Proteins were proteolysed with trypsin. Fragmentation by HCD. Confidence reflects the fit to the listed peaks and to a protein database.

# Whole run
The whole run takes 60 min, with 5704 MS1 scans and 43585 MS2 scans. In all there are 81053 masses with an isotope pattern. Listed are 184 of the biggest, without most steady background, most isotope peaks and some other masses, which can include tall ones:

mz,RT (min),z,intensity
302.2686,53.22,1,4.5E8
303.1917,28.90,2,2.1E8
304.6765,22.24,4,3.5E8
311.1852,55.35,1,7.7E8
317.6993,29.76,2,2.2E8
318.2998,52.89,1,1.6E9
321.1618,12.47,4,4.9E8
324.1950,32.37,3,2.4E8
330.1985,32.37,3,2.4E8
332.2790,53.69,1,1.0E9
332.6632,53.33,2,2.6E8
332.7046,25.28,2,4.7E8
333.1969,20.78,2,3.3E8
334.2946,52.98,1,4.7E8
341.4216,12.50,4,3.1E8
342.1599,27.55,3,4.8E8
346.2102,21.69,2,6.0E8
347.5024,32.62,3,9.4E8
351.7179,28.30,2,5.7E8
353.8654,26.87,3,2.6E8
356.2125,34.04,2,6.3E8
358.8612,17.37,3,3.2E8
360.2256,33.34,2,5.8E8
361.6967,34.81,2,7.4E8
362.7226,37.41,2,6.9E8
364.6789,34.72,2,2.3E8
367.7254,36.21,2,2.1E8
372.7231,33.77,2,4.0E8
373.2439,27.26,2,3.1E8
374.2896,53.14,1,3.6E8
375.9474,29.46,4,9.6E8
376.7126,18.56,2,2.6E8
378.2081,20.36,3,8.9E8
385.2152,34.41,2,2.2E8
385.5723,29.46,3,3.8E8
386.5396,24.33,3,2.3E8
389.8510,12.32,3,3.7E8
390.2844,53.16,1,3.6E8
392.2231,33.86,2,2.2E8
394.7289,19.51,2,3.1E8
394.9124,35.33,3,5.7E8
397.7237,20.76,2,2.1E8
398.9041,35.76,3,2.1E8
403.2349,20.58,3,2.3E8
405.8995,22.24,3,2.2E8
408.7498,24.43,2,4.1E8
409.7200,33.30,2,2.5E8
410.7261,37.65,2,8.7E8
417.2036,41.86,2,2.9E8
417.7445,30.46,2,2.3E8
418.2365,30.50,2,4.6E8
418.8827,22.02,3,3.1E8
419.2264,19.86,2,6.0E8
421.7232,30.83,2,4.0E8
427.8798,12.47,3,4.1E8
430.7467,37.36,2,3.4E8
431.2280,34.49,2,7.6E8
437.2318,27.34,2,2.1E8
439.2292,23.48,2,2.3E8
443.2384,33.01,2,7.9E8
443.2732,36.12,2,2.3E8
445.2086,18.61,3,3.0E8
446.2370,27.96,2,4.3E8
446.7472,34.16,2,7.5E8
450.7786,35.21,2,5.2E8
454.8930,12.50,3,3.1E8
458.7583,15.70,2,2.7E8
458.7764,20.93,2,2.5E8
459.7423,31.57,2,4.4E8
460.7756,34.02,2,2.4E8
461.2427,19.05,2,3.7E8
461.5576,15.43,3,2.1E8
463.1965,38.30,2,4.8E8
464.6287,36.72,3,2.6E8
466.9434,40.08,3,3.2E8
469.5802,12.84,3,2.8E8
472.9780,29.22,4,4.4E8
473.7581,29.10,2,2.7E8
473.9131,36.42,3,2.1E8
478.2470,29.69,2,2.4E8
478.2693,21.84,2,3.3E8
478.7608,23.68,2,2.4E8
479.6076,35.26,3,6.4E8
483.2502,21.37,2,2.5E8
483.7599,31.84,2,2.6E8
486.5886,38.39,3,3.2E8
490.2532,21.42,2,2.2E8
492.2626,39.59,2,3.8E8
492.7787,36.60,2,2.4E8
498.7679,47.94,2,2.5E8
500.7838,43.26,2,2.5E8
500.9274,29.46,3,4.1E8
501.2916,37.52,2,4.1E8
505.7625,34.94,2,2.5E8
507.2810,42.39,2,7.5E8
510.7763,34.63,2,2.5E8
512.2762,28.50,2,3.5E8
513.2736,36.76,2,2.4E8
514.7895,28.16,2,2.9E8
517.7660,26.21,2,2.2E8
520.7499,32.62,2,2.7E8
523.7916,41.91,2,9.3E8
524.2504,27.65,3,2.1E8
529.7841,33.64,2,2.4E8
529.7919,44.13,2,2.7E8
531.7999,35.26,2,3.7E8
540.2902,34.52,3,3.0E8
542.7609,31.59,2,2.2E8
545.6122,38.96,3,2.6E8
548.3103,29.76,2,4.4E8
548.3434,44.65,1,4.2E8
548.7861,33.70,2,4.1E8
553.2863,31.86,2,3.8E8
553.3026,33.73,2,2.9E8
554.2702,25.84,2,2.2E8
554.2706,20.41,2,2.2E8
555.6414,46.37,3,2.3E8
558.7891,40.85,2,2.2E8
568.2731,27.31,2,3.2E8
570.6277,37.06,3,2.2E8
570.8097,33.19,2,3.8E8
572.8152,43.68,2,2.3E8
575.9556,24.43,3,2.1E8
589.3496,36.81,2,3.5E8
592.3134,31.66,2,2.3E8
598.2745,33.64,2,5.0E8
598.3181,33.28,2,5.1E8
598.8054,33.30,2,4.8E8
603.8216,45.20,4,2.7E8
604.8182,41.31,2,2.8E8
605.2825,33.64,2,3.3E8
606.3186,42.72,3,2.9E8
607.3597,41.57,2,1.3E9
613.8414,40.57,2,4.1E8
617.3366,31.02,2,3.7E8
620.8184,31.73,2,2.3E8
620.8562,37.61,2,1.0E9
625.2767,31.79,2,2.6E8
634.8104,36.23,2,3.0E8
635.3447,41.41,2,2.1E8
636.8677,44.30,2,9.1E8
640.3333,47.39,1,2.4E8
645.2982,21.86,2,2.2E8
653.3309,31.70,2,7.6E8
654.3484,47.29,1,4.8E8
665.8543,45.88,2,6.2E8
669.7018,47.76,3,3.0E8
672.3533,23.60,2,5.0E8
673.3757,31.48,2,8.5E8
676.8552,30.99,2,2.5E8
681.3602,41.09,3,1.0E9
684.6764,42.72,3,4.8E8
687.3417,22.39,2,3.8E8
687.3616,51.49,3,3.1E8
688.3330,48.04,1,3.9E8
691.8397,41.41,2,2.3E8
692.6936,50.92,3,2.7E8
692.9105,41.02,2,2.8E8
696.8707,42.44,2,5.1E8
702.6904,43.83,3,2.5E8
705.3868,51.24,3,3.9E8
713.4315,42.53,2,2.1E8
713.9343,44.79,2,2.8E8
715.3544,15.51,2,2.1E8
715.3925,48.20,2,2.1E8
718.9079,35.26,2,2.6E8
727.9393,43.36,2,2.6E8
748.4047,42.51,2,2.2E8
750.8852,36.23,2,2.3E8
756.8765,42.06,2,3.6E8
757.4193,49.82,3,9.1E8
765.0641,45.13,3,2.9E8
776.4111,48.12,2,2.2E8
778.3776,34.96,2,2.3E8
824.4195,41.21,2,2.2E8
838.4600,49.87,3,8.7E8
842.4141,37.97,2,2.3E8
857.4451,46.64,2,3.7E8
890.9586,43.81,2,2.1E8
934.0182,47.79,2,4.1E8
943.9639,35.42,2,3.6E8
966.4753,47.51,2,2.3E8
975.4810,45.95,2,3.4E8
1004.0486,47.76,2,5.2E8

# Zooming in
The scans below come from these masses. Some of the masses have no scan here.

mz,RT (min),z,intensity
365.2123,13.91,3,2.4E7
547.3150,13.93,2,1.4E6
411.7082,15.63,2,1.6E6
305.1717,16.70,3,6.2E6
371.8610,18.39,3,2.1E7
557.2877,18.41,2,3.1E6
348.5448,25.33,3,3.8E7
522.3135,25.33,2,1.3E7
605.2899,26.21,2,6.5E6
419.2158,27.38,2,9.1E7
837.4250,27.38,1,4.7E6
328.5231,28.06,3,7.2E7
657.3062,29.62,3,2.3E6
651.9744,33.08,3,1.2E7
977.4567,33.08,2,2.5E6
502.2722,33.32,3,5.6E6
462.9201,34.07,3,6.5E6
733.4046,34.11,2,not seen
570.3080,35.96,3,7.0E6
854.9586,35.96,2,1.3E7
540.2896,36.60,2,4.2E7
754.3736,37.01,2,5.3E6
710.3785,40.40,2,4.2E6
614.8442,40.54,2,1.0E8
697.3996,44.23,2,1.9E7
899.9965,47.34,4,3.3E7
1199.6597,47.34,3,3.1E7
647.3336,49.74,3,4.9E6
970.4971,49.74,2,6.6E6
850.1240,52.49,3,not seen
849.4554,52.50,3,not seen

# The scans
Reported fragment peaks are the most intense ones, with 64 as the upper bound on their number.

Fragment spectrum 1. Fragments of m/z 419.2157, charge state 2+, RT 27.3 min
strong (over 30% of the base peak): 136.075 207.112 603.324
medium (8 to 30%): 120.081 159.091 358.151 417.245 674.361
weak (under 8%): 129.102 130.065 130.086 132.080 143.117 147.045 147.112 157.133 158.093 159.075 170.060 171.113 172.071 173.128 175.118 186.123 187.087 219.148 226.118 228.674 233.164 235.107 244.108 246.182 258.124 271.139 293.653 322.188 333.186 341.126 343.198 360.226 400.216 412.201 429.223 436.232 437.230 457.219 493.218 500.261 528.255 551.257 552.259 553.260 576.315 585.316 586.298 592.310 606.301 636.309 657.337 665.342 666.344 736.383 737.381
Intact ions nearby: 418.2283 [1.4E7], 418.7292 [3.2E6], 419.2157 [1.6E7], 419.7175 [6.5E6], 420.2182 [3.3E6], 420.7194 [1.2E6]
Proposed peptide: YAWGNVK
Confidence: 99%
Not ruled out: nothing close
Fragment ions:
y1-H2O 129.10
y1-NH3 130.09
Y immonium 136.08
y1 147.11
W immonium 159.09
internal GN 172.07
a2 207.11
b2 235.11
internal WG 244.11
y2 246.18
internal AW 258.12
internal GNV 271.14
y5-NH3(2+) 293.65
y3-NH3 343.20
internal WGN 358.15
y3 360.23
y4-NH3 400.22
y4 417.25
internal WGNV 457.22
y5-NH3 586.30
y5 603.32
y6-NH3 657.34
y6 674.36

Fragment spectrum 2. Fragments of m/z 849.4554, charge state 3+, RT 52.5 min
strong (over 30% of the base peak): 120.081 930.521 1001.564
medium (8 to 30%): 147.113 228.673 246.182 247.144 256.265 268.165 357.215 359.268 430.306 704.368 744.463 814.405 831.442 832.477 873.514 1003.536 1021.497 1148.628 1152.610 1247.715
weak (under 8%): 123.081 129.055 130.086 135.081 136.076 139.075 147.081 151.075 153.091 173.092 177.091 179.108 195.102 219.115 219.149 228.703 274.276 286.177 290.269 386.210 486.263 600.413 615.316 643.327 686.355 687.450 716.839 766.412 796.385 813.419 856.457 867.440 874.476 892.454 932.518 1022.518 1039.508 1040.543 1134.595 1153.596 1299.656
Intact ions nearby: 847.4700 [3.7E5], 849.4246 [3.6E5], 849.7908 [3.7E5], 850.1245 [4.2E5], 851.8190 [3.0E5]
Proposed peptide: ATLAEFASTFIFVFAGEGSGLALVK
Confidence: 99%
Not ruled out: nothing close
Fragment ions:
F immonium 120.08
y1-NH3 130.09
y1 147.11
b2 173.09
internal FA 219.12
internal FV-CO 219.15
y2 246.18
internal FV 247.14
b3-H2O 268.17
b3 286.18
b4 357.22
y3 359.27
y4 430.31
b5 486.26
y6 600.41
b6-H2O 615.32
b7-H2O 686.36
y7 687.45
b7 704.37
y8 744.46
y9 873.51
b9 892.45
y10 930.52
y11 1001.56
b10-H2O 1021.50
b10 1039.51
b11-H2O 1134.60
y12 1148.63
b11 1152.61
y13 1247.72
b12 1299.66

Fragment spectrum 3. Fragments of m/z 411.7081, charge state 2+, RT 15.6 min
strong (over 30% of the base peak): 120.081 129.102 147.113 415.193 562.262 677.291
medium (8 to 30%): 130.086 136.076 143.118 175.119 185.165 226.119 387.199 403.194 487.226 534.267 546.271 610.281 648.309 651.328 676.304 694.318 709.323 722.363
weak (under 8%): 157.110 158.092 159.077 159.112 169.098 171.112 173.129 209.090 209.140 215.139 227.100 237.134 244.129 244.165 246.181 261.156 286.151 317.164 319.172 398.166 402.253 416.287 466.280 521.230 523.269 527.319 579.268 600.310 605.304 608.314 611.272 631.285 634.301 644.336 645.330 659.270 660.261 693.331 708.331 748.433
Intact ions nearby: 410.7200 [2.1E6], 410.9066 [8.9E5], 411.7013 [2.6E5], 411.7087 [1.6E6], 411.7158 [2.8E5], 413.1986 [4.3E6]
Proposed peptide: not identified

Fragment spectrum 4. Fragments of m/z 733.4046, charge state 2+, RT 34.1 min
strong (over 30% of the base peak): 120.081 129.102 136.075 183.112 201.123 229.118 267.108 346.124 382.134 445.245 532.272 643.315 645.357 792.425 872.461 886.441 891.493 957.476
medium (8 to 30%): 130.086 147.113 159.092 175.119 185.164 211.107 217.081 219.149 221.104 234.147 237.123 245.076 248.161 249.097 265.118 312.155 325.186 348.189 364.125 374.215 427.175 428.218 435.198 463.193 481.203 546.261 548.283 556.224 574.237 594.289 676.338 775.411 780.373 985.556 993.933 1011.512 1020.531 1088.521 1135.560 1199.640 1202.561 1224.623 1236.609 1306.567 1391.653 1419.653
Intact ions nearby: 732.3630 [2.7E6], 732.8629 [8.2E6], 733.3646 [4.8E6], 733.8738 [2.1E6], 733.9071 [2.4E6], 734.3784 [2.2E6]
Proposed peptide: LKNVEIAYTWTK
Confidence: 60%
Not ruled out: nothing close
Fragment ions:
y1-H2O 129.10
y1-NH3 130.09
Y immonium 136.08
y1 147.11
W immonium 159.09
y2 248.16
y8 1011.51
y10 1224.62

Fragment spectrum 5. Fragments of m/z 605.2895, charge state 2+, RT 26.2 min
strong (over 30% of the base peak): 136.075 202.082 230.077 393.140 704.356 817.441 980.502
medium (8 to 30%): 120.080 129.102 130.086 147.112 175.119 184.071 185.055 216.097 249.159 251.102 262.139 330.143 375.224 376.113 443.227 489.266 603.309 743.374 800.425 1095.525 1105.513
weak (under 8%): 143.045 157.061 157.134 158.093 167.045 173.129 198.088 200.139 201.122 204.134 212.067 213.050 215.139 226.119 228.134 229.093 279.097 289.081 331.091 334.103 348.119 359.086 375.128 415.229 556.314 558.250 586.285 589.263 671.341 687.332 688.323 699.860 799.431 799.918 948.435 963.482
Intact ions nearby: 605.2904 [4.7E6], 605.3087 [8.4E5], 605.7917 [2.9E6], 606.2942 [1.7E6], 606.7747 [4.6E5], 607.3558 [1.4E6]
Proposed peptide: NDYLTNNIDK
Confidence: 99%
Not ruled out: nothing close
Fragment ions:
y1-H2O 129.10
y1-NH3 130.09
Y immonium 136.08
y1 147.11
internal TN-H2O 198.09
internal NI-CO 200.14
a2 202.08
b2-H2O 212.07
b2-NH3 213.05
internal LT 215.14
internal TN 216.10
internal NI 228.13
internal NN 229.09
b2 230.08
internal DY-CO 251.10
y2 262.14
internal DY 279.10
internal TNN 330.14
b3-H2O 375.13
y3 375.22
b3-NH3 376.11
b3 393.14
internal LTNN 443.23
y4 489.27
y5-NH3 586.29
b5-H2O 589.26
y5 603.31
y6-NH3 687.33
y6 704.36
y7-H2O 799.43
y7 817.44
b8 948.44
y8-NH3 963.48
y8 980.50
y9 1095.53

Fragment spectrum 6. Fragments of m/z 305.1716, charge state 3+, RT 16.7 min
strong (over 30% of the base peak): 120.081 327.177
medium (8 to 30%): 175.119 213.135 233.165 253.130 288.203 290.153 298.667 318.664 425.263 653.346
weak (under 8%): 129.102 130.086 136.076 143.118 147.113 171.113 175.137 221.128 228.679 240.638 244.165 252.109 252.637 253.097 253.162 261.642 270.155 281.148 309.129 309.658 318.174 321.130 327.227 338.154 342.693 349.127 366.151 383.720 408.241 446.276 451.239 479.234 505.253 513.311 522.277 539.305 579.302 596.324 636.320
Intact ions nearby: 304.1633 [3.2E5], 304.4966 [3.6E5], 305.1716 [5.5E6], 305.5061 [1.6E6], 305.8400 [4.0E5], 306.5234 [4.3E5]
Proposed peptide: FIGGNHIR
Confidence: 99%
Not ruled out: nothing close
Fragment ions:
F immonium 120.08
internal IG-CO 143.12
internal IG 171.11
y1 175.12
y3(2+) 213.14
a2 233.17
internal NH 252.11
y4-NH3(2+) 261.64
y4(2+) 270.16
y2 288.20
y5-NH3(2+) 290.15
y5(2+) 298.67
internal GNH 309.13
y6-NH3(2+) 318.66
y6(2+) 327.18
internal GGNH 366.15
y7(2+) 383.72
y3 425.26
y4-NH3 522.28
y4 539.31
y5-NH3 579.30
y5 596.32
y6-NH3 636.32
y6 653.35

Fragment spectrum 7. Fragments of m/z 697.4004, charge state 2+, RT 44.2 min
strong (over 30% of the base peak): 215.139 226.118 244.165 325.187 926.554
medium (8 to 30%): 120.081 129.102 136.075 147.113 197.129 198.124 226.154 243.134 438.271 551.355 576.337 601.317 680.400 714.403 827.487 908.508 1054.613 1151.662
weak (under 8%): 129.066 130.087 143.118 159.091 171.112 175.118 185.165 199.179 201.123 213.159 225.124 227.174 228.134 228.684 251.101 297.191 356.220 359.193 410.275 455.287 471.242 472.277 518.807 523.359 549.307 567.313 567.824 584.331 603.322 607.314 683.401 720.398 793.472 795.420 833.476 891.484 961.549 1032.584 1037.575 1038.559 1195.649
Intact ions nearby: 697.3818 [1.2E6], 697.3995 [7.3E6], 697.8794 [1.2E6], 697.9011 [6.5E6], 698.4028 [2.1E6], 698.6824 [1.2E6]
Proposed peptide: EIPQVLIELDPK
Confidence: 99%
Not ruled out: nothing close
Fragment ions:
y1-H2O 129.10
y1-NH3 130.09
y1 147.11
internal VL-CO 185.17
internal PQ-CO 198.12
internal LI-CO 199.18
internal VL 213.16
a2 215.14
b2-H2O 225.12
internal PQ 226.12
y2-H2O 226.15
internal LI 227.17
internal QV 228.13
b2 243.13
y2 244.17
internal PQV 325.19
internal LIE 356.22
y3 359.19
internal IPQV 438.27
internal VLIE 455.29
internal IELD 471.24
y4 472.28
y9-H2O(2+) 518.81
b5-H2O 549.31
internal PQVLI 551.36
b5 567.31
y10-NH3(2+) 567.82
y10(2+) 576.34
y5 601.32
b6 680.40
y6 714.40
y7 827.49
y8 926.55
y9 1054.61
y10 1151.66

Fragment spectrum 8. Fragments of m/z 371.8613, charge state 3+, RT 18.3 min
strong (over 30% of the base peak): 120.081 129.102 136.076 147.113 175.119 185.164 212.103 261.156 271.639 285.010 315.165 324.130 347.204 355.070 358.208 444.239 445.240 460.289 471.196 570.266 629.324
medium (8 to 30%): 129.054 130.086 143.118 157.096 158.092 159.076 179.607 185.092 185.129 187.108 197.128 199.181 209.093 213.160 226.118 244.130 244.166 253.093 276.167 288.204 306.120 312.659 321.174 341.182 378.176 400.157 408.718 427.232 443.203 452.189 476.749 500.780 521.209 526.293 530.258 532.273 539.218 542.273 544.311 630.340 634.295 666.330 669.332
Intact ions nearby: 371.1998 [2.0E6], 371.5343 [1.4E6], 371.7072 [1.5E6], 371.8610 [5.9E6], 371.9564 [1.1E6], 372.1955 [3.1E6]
Proposed peptide: ADHFVVSPNK
Confidence: 99%
Not ruled out: nothing close
Fragment ions:
F immonium 120.08
y1-H2O 129.10
y1-NH3 130.09
y1 147.11
a2 159.08
y3(2+) 179.61
y2-NH3 244.13
y2 261.16
b3-H2O 306.12
b3 324.13
y3-NH3 341.18
y3 358.21
y4-H2O 427.23
a4 443.20
y4 445.24
b4 471.20
y5-H2O 526.29
a5 542.27
y5 544.31
b5 570.27
b6 669.33

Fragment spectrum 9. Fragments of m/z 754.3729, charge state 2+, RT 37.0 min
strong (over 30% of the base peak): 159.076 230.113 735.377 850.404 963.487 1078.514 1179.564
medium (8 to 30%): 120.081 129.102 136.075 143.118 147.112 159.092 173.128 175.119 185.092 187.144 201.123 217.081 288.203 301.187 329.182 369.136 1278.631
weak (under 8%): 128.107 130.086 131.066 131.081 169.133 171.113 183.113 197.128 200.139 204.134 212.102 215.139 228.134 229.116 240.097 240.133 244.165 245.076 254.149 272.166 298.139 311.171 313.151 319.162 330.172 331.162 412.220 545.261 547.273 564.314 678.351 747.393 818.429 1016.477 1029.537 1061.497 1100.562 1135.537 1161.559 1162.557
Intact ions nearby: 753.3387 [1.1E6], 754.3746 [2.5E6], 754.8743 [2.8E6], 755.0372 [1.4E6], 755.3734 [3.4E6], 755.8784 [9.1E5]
Proposed peptide: TGAVTDLDGNFEIR
Confidence: 99%
Not ruled out: nothing close
Fragment ions:
F immonium 120.08
a2 131.08
internal AV-CO 143.12
b2 159.08
internal AV 171.11
internal VT-CO 173.13
y1 175.12
internal VT-H2O 183.11
internal VT 201.12
b3-H2O 212.10
internal TD 217.08
internal GAV 228.13
internal DL 229.12
b3 230.11
y2 288.20
a4 301.19
b4-H2O 311.17
b4 329.18
b5-H2O 412.22
b6 545.26
y4 564.31
y5 678.35
y6 735.38
y7 850.40
y8 963.49
y9-NH3 1061.50
y9 1078.51
y10-H2O 1161.56
y10-H2O+i 1162.56
y10 1179.56
y11 1278.63

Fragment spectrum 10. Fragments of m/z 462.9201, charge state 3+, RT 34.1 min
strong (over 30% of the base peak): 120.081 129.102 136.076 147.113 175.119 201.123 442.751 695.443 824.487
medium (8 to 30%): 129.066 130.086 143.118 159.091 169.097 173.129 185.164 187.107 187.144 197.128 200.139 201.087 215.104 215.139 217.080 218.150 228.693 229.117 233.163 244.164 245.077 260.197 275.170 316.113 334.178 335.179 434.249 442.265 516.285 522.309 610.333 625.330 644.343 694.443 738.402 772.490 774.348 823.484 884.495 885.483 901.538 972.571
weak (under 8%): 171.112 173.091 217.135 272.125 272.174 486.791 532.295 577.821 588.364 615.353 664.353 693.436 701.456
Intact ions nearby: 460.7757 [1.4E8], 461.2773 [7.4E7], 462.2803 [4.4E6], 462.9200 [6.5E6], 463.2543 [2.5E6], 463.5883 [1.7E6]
Proposed peptide: VDEAAEALKEIAK
Confidence: 99%
Not ruled out: nothing close
Fragment ions:
y1-H2O 129.10
y1-NH3 130.09
y1 147.11
a2 187.11
y2-H2O 200.14
y2-NH3 201.12
b2 215.10
y2 218.15
internal EAA 272.13
internal DEA 316.11
y4-H2O 442.27
y9(2+) 486.79
y10(2+) 522.31
y11-H2O(2+) 577.82
y5 588.36
y12(2+) 644.34
y6 701.46
y7 772.49
y8 901.54
y9 972.57

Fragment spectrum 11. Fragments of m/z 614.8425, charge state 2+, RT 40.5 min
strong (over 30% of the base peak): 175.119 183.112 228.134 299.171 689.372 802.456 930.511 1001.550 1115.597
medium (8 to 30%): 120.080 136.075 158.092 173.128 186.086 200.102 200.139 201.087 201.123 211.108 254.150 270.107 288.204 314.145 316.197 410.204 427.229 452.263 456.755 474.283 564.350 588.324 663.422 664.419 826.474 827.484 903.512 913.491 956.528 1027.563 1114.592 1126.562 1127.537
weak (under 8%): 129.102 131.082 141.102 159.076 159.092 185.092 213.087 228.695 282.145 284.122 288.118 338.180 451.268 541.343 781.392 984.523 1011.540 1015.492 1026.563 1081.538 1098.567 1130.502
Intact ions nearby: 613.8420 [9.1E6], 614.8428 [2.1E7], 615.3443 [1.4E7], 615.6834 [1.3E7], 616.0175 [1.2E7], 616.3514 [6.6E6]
Proposed peptide: INAQITNWLR
Confidence: 99%
Not ruled out: nothing close
Fragment ions:
y1-NH3 158.09
W immonium 159.09
y1 175.12
internal NA 186.09
internal AQ 200.10
a2 200.14
b2-NH3 211.11
b2 228.13
b3-NH3 282.15
y2 288.20
b3 299.17
internal NAQ 314.15
b4-NH3 410.20
b4 427.23
y7-H2O(2+) 456.76
y3 474.28
y4 588.32
y5 689.37
y6 802.46
y7-NH3 913.49
y7 930.51
y8-NH3 984.52
y8 1001.55
y9-NH3 1098.57
y9 1115.60

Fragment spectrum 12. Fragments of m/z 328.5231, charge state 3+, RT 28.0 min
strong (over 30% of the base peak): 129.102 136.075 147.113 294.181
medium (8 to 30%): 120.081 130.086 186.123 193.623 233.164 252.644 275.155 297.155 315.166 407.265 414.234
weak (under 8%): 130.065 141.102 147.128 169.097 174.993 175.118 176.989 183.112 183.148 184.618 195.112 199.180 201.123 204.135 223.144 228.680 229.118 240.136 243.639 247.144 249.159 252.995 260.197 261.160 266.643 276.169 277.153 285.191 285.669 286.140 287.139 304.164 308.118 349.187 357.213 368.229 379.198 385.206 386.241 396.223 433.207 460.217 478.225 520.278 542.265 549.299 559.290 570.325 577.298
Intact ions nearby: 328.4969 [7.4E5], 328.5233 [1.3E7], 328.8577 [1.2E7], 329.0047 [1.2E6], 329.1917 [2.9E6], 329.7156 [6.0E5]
Proposed peptide: GKEVYLFK
Confidence: 98%
Not ruled out: nothing close
Fragment ions:
F immonium 120.08
y1-H2O 129.10
y1-NH3 130.09
Y immonium 136.08
y1 147.11
b2-NH3 169.10
b2 186.12
internal EV-CO 201.12
y3(2+) 204.14
internal EV 229.12
internal LF-CO 233.16
internal LF 261.16
y2-H2O 276.17
y2-NH3 277.15
y4(2+) 285.67
y2 294.18
b3-H2O 297.16
b3 315.17
internal KEV 357.21
a4 386.24
b4-H2O 396.22
y3 407.27
b4 414.23
internal KEVY 520.28
a5 549.30
b5-H2O 559.29
y4 570.33
b5 577.30

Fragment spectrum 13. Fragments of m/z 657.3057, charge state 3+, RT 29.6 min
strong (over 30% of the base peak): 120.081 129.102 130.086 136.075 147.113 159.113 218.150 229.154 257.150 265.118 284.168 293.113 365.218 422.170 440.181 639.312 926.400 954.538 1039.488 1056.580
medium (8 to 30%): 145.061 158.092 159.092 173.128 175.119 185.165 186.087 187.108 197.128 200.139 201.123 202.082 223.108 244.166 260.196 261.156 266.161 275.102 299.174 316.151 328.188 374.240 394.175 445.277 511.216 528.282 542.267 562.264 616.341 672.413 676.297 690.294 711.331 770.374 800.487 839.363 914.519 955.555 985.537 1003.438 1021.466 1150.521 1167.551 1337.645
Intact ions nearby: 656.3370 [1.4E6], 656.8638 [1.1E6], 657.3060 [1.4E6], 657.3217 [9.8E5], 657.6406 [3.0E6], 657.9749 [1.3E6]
Proposed peptide: VSNANM[+15.9949]GLQLSYNYDHK
Confidence: 99%
Not ruled out: nothing close
Fragment ions:
y1-H2O 129.10
y1-NH3 130.09
Y immonium 136.08
y1 147.11
a2 159.11
b2 187.11
y2-H2O 266.16
y2 284.17
y4 562.26
y5 676.30
b7 690.29
y6 839.36
y7 926.40
y8-H2O 1021.47
y8 1039.49
y9-NH3 1150.52
y9 1167.55
y11 1337.65

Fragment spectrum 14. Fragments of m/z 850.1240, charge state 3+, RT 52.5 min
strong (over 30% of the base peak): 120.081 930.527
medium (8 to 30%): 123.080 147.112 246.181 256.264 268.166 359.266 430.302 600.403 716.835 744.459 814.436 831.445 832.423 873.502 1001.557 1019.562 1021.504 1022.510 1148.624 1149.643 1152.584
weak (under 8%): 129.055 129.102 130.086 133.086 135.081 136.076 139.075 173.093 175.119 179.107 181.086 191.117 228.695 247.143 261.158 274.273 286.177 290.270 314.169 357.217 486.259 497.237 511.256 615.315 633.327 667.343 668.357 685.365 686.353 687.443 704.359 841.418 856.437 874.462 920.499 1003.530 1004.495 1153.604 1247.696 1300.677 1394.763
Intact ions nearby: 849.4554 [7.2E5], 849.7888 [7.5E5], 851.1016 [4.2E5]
Proposed peptide: ATLAEFASTFIFVFAGEGSGLALVK at M+2
Confidence: 99%
Not ruled out: nothing close
Fragment ions:
F immonium 120.08
y1-H2O 129.10
y1-NH3 130.09
y1 147.11
b2 173.09
y2 246.18
internal FV 247.14
internal FI 261.16
b3-H2O 268.17
b3 286.18
internal LAE 314.17
b4 357.22
y3 359.27
y4 430.30
b5 486.26
y6 600.40
b6-H2O 615.32
b6 633.33
b7-H2O 686.35
y7 687.44
b7 704.36
y8 744.46
y9 873.50
y10 930.53
y11 1001.56
b10-H2O 1021.50
b10-H2O+i 1022.51
y12 1148.62
b11 1152.58
y13 1247.70
y14 1394.76

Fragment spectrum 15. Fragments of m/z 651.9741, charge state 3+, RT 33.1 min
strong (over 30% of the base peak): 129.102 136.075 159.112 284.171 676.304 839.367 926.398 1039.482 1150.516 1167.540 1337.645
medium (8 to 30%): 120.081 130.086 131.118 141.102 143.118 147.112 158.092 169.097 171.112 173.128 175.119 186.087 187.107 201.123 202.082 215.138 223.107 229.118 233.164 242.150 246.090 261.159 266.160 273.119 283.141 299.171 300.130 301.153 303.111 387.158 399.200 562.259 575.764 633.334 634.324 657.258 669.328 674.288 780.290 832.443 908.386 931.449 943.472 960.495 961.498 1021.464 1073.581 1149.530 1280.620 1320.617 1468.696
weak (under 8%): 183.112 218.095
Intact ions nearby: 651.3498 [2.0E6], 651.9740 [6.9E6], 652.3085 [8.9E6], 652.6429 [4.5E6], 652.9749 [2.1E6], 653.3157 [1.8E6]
Compared with scan 13, the neutral mass is about 15.99 Da lighter. Shared peaks include that scan's y2, y4, y5, y6, y7, y8, y9 and y11. Shifted by that mass: that scan's b7 to 674.29.
Proposed peptide: VSNANMGLQLSYNYDHK
Confidence: 99%
Not ruled out: nothing close
Fragment ions:
y1-H2O 129.10
y1-NH3 130.09
Y immonium 136.08
internal GL-CO 143.12
y1 147.11
internal NA-CO 158.09
a2 159.11
b2-H2O 169.10
internal GL 171.11
internal LS-CO 173.13
internal LS-H2O 183.11
internal NA 186.09
b2 187.11
internal LS 201.12
internal SN 202.08
internal NM-CO 218.10
internal LQ 242.15
internal NM 246.09
y2-H2O 266.16
y4-NH3(2+) 273.12
b3-H2O 283.14
y2 284.17
internal GLQ 299.17
internal NAN 300.13
b3 301.15
internal NMG 303.11
y3 399.20
y4 562.26
y9-NH3(2+) 575.76
b7-NH3 657.26
y11(2+) 669.33
b7 674.29
y5 676.30
y6 839.37
y7-H2O 908.39
y7 926.40
y8-H2O 1021.46
y8 1039.48
y9-H2O 1149.53
y9-NH3 1150.52
y9 1167.54
y10 1280.62
y11-NH3 1320.62
y11 1337.65
y12 1468.70

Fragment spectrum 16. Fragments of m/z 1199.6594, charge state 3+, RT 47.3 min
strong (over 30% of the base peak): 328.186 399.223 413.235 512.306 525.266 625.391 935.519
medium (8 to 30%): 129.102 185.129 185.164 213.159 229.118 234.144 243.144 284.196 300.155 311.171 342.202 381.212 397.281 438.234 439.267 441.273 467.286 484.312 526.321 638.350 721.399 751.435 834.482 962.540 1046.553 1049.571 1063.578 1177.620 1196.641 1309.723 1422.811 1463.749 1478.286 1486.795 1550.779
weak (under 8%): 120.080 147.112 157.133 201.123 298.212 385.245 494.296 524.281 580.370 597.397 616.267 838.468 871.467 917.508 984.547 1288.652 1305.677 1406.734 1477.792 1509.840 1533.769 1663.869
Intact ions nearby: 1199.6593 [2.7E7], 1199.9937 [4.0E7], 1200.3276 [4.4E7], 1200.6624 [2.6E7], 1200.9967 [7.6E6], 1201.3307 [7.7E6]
Proposed peptide: VLDLAIPVNKPGQLQSFLLSGTQNQPSLLSGFSK
Confidence: 99%
Not ruled out: nothing close
Fragment ions:
F immonium 120.08
y1-H2O 129.10
y1 147.11
internal LA-CO 157.13
internal LA 185.13
a2 185.16
internal LS 201.12
b2 213.16
internal LD 229.12
y2 234.14
internal NK 243.14
internal LAI 298.21
internal DLA 300.16
internal PVN 311.17
b3 328.19
internal LDL 342.20
y3 381.21
y4 438.23
internal PVNK 439.27
b4 441.27
a5 484.31
b5-H2O 494.30
b5 512.31
internal PGQLQ 524.28
y5 525.27
a6 597.40
b6 625.39
y6 638.35
y7 751.44
y8 838.47
y9-H2O 917.51
y9 935.52
y10-NH3 1046.55
y10 1063.58
y11 1177.62
y12-NH3 1288.65
y12 1305.68
y13 1406.73
y14 1463.75
y28-H2O(2+) 1477.79
y28-NH3(2+) 1478.29
y28(2+) 1486.80
y15 1550.78
y16 1663.87

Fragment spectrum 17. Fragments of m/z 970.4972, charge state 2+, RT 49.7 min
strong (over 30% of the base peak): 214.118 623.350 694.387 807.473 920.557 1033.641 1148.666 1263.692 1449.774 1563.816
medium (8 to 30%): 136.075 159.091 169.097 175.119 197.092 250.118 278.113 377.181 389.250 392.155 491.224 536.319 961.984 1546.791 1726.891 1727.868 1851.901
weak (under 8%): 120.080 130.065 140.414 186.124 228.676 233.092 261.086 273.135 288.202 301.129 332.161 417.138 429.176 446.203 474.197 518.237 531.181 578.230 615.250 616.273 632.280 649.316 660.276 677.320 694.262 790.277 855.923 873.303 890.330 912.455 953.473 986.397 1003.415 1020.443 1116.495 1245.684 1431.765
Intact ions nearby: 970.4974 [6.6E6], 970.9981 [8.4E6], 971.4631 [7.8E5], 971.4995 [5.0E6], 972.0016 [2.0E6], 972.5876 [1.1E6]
Proposed peptide: VNYNWDDLLLASFTIR
Confidence: 99%
Not ruled out: nothing close
Fragment ions:
F immonium 120.08
Y immonium 136.08
W immonium 159.09
y1 175.12
a2 186.12
b2-NH3 197.09
b2 214.12
internal NY-CO 250.12
internal NW-CO 273.14
internal NY 278.11
y2 288.20
internal NW 301.13
b3 377.18
y3 389.25
internal NYN 392.16
internal WDD 417.14
b4-NH3 474.20
b4 491.22
internal NWDD 531.18
y4 536.32
y5 623.35
b5-NH3 660.28
y6 694.39
y7 807.47
b7-NH3 890.33
y15-NH3(2+) 912.46
y8 920.56
prec-NH3(2+) 961.98
b8-NH3 1003.42
b8 1020.44
y9 1033.64
b9-NH3 1116.50
y10 1148.67
y11-H2O 1245.68
y11 1263.69
y12-H2O 1431.77
y12 1449.77
y13-NH3 1546.79
y13 1563.82
y14 1726.89

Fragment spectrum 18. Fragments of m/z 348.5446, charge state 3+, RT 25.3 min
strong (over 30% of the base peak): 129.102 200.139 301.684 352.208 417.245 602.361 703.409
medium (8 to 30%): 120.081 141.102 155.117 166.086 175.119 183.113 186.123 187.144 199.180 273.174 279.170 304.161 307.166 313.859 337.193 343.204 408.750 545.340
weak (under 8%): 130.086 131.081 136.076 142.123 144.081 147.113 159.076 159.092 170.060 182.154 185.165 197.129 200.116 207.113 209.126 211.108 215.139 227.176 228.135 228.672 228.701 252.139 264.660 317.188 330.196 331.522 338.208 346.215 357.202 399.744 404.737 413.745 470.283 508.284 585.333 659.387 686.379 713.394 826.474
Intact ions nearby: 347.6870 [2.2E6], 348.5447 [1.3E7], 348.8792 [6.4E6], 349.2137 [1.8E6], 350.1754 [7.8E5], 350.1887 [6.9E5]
Proposed peptide: NLITGKLER
Confidence: 98%
Not ruled out: nothing close
Fragment ions:
internal TG-CO 131.08
internal TG 159.08
y1 175.12
internal GK 186.12
internal IT-CO 187.14
internal IT-H2O 197.13
internal LI-CO 199.18
a2 200.14
y3(2+) 209.13
b2-NH3 211.11
internal IT 215.14
internal LI 227.18
b2 228.14
y4-NH3(2+) 264.66
y4(2+) 273.17
y5(2+) 301.68
y2 304.16
y6-H2O(2+) 343.20
y6(2+) 352.21
y7-H2O(2+) 399.74
y7(2+) 408.75
y3 417.25
y4 545.34
y5-NH3 585.33
y5 602.36
y6-NH3 686.38
y6 703.41

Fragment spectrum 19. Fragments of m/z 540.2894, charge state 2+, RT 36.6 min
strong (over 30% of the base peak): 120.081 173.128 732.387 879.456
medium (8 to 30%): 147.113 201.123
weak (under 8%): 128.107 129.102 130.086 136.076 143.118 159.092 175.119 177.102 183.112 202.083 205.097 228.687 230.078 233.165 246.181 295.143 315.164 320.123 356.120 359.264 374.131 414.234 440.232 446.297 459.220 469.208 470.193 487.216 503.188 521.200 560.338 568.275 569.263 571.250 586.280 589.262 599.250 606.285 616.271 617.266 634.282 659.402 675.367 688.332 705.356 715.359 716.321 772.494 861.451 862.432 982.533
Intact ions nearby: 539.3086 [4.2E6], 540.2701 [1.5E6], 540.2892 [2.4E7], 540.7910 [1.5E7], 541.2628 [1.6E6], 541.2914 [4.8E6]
Proposed peptide: SLFGDNSLVK
Confidence: 99%
Not ruled out: nothing close
Fragment ions:
F immonium 120.08
y1-H2O 129.10
y1-NH3 130.09
y1 147.11
a2 173.13
internal FG-CO 177.10
b2-H2O 183.11
b2 201.12
internal NS 202.08
internal FG 205.10
internal DN 230.08
y2 246.18
internal NSL 315.16
internal FGD 320.12
y3 359.26
internal GDNS 374.13
internal NSLV 414.23
y8(2+) 440.23
y4 446.30
y5 560.34
a6 606.29
b6-H2O 616.27
b6 634.28
y6 675.37
y7-NH3 715.36
y7 732.39
y8-H2O 861.45
y8-NH3 862.43
y8 879.46

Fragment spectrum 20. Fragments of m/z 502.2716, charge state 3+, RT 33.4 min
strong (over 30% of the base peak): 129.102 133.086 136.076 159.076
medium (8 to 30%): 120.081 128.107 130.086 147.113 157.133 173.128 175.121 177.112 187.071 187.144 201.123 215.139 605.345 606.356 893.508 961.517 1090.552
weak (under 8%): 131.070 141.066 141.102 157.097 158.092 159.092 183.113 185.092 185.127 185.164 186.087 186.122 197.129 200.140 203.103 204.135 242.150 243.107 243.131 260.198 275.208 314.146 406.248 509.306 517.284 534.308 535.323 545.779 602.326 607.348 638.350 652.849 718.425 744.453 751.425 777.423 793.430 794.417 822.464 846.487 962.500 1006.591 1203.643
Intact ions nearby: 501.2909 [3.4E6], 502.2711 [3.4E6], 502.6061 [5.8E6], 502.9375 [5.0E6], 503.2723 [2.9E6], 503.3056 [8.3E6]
Proposed peptide: VTTLEDQLAQMKK
Confidence: 99%
Not ruled out: nothing close
Fragment ions:
y1-H2O 129.10
y1-NH3 130.09
y1 147.11
a2 173.13
b2-H2O 183.11
b2 201.12
y2 275.21
y3 406.25
y4-NH3 517.28
y4 534.31
y9(2+) 545.78
y10(2+) 602.33
y5 605.35
y11(2+) 652.85
y6 718.43
y7 846.49
y8 961.52
y9 1090.55
y10 1203.64

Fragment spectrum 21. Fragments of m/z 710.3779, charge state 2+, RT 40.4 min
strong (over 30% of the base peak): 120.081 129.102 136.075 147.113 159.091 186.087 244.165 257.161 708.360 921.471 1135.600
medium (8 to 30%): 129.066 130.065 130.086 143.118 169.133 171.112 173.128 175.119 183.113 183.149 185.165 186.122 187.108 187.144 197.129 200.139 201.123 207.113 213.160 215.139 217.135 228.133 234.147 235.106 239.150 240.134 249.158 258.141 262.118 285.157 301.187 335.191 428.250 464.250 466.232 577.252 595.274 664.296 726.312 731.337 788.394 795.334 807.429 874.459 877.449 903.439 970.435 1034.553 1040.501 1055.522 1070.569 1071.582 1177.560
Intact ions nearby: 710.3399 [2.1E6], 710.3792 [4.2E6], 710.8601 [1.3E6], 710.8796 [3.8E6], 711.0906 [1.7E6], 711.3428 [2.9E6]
Proposed peptide: GAGVTLNVLEMTSK
Confidence: 99%
Not ruled out: nothing close
Fragment ions:
b2 129.07
y1-H2O 129.10
y1-NH3 130.09
y1 147.11
b3 186.09
internal AGV 228.13
y2 234.15
a4 257.16
b4 285.16
y3 335.19
internal VTLN 428.25
y4 466.23
y5 595.27
y6 708.36
y7 807.43
y8 921.47
y9 1034.55
y10 1135.60

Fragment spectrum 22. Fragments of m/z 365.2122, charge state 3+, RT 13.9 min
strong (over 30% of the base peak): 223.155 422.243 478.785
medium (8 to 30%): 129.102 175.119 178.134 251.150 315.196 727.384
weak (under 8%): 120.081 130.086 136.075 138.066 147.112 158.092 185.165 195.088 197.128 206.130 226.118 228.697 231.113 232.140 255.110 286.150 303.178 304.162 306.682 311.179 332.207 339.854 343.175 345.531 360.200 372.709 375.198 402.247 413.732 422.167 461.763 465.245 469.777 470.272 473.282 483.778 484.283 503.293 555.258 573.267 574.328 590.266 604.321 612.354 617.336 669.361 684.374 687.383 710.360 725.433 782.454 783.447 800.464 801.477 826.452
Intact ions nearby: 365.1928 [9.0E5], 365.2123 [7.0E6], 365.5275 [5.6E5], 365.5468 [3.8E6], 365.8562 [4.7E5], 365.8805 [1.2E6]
Proposed peptide: HIVDRLQGR
Confidence: 99%
Not ruled out: nothing close
Fragment ions:
y1-NH3 158.09
y1 175.12
a2 223.16
y2 232.14
b2 251.15
y5-NH3(2+) 306.68
b5(2+) 311.18
y5(2+) 315.20
b3-H2O 332.21
y3-NH3 343.18
y3 360.20
y6(2+) 372.71
y7-NH3(2+) 413.73
y7(2+) 422.24
b4 465.25
y8-H2O(2+) 469.78
y8-NH3(2+) 470.27
y4 473.28
y8(2+) 478.79
b5-NH3 604.32
y5-NH3 612.35
y6-NH3 727.38
y7-NH3 826.45

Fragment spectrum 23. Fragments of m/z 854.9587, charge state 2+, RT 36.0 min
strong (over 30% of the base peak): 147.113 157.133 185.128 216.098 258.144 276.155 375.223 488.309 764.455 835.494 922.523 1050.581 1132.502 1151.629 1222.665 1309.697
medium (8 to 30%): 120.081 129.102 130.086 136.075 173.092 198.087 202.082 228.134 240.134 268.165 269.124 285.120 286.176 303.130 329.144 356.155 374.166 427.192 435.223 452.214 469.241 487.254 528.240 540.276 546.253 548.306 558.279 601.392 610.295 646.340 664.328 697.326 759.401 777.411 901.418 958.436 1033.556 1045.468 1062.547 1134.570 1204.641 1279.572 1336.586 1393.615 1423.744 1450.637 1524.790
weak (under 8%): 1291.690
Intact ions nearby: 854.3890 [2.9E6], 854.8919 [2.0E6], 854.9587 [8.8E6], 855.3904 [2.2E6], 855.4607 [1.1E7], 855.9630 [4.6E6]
Proposed peptide: IATNSATQSAYLLVEK
Confidence: 99%
Not ruled out: nothing close
Fragment ions:
y1-H2O 129.10
y1-NH3 130.09
Y immonium 136.08
y1 147.11
a2 157.13
internal AT 173.09
b2 185.13
internal TN-H2O 198.09
internal NS 202.08
internal TN 216.10
y2-H2O 258.14
b3-H2O 268.17
y2 276.16
internal TNS-H2O 285.12
b3 286.18
internal TNS 303.13
internal ATNS 374.17
y3 375.22
internal SAYL 435.22
b5-H2O 469.24
b5 487.25
y4 488.31
b6-H2O 540.28
y5 601.39
y6 764.46
y7 835.49
y8 922.52
y9-NH3 1033.56
y9 1050.58
y10 1151.63
y11 1222.67
y12-H2O 1291.69
y12 1309.70
y13 1423.74
y14 1524.79
Apparently also in the isolation window: GSLGGGFSSGGFSGGSFSR [z=2] - y6 610.30, y7 697.33, y9 901.42, y10 958.44, y11 1045.47, y12 1132.50, y13 1279.57, y14 1336.59, y15 1393.62, y16 1450.64

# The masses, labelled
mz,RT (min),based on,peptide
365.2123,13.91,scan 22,HIVDRLQGR
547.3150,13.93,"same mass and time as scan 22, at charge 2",HIVDRLQGR
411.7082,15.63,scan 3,no label
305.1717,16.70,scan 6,FIGGNHIR
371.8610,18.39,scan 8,ADHFVVSPNK
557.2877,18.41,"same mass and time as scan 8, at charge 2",ADHFVVSPNK
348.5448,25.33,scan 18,NLITGKLER
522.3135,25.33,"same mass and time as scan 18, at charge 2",NLITGKLER
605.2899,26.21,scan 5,NDYLTNNIDK
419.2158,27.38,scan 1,YAWGNVK
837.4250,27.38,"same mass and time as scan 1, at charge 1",YAWGNVK
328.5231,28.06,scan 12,GKEVYLFK
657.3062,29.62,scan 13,VSNANM[+15.9949]GLQLSYNYDHK
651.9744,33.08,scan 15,VSNANMGLQLSYNYDHK
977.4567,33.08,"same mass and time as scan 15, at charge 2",VSNANMGLQLSYNYDHK
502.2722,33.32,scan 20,VTTLEDQLAQMKK
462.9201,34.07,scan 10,VDEAAEALKEIAK
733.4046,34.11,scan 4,LKNVEIAYTWTK (uncertain)
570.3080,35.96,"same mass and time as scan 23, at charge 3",IATNSATQSAYLLVEK
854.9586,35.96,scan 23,IATNSATQSAYLLVEK
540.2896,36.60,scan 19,SLFGDNSLVK
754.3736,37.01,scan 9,TGAVTDLDGNFEIR
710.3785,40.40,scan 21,GAGVTLNVLEMTSK
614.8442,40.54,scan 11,INAQITNWLR
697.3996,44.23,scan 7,EIPQVLIELDPK
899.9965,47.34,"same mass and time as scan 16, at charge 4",VLDLAIPVNKPGQLQSFLLSGTQNQPSLLSGFSK
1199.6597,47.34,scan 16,VLDLAIPVNKPGQLQSFLLSGTQNQPSLLSGFSK
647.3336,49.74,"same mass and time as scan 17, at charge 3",VNYNWDDLLLASFTIR
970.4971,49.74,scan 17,VNYNWDDLLLASFTIR
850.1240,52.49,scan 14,ATLAEFASTFIFVFAGEGSGLALVK at M+2
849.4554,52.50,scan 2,ATLAEFASTFIFVFAGEGSGLALVK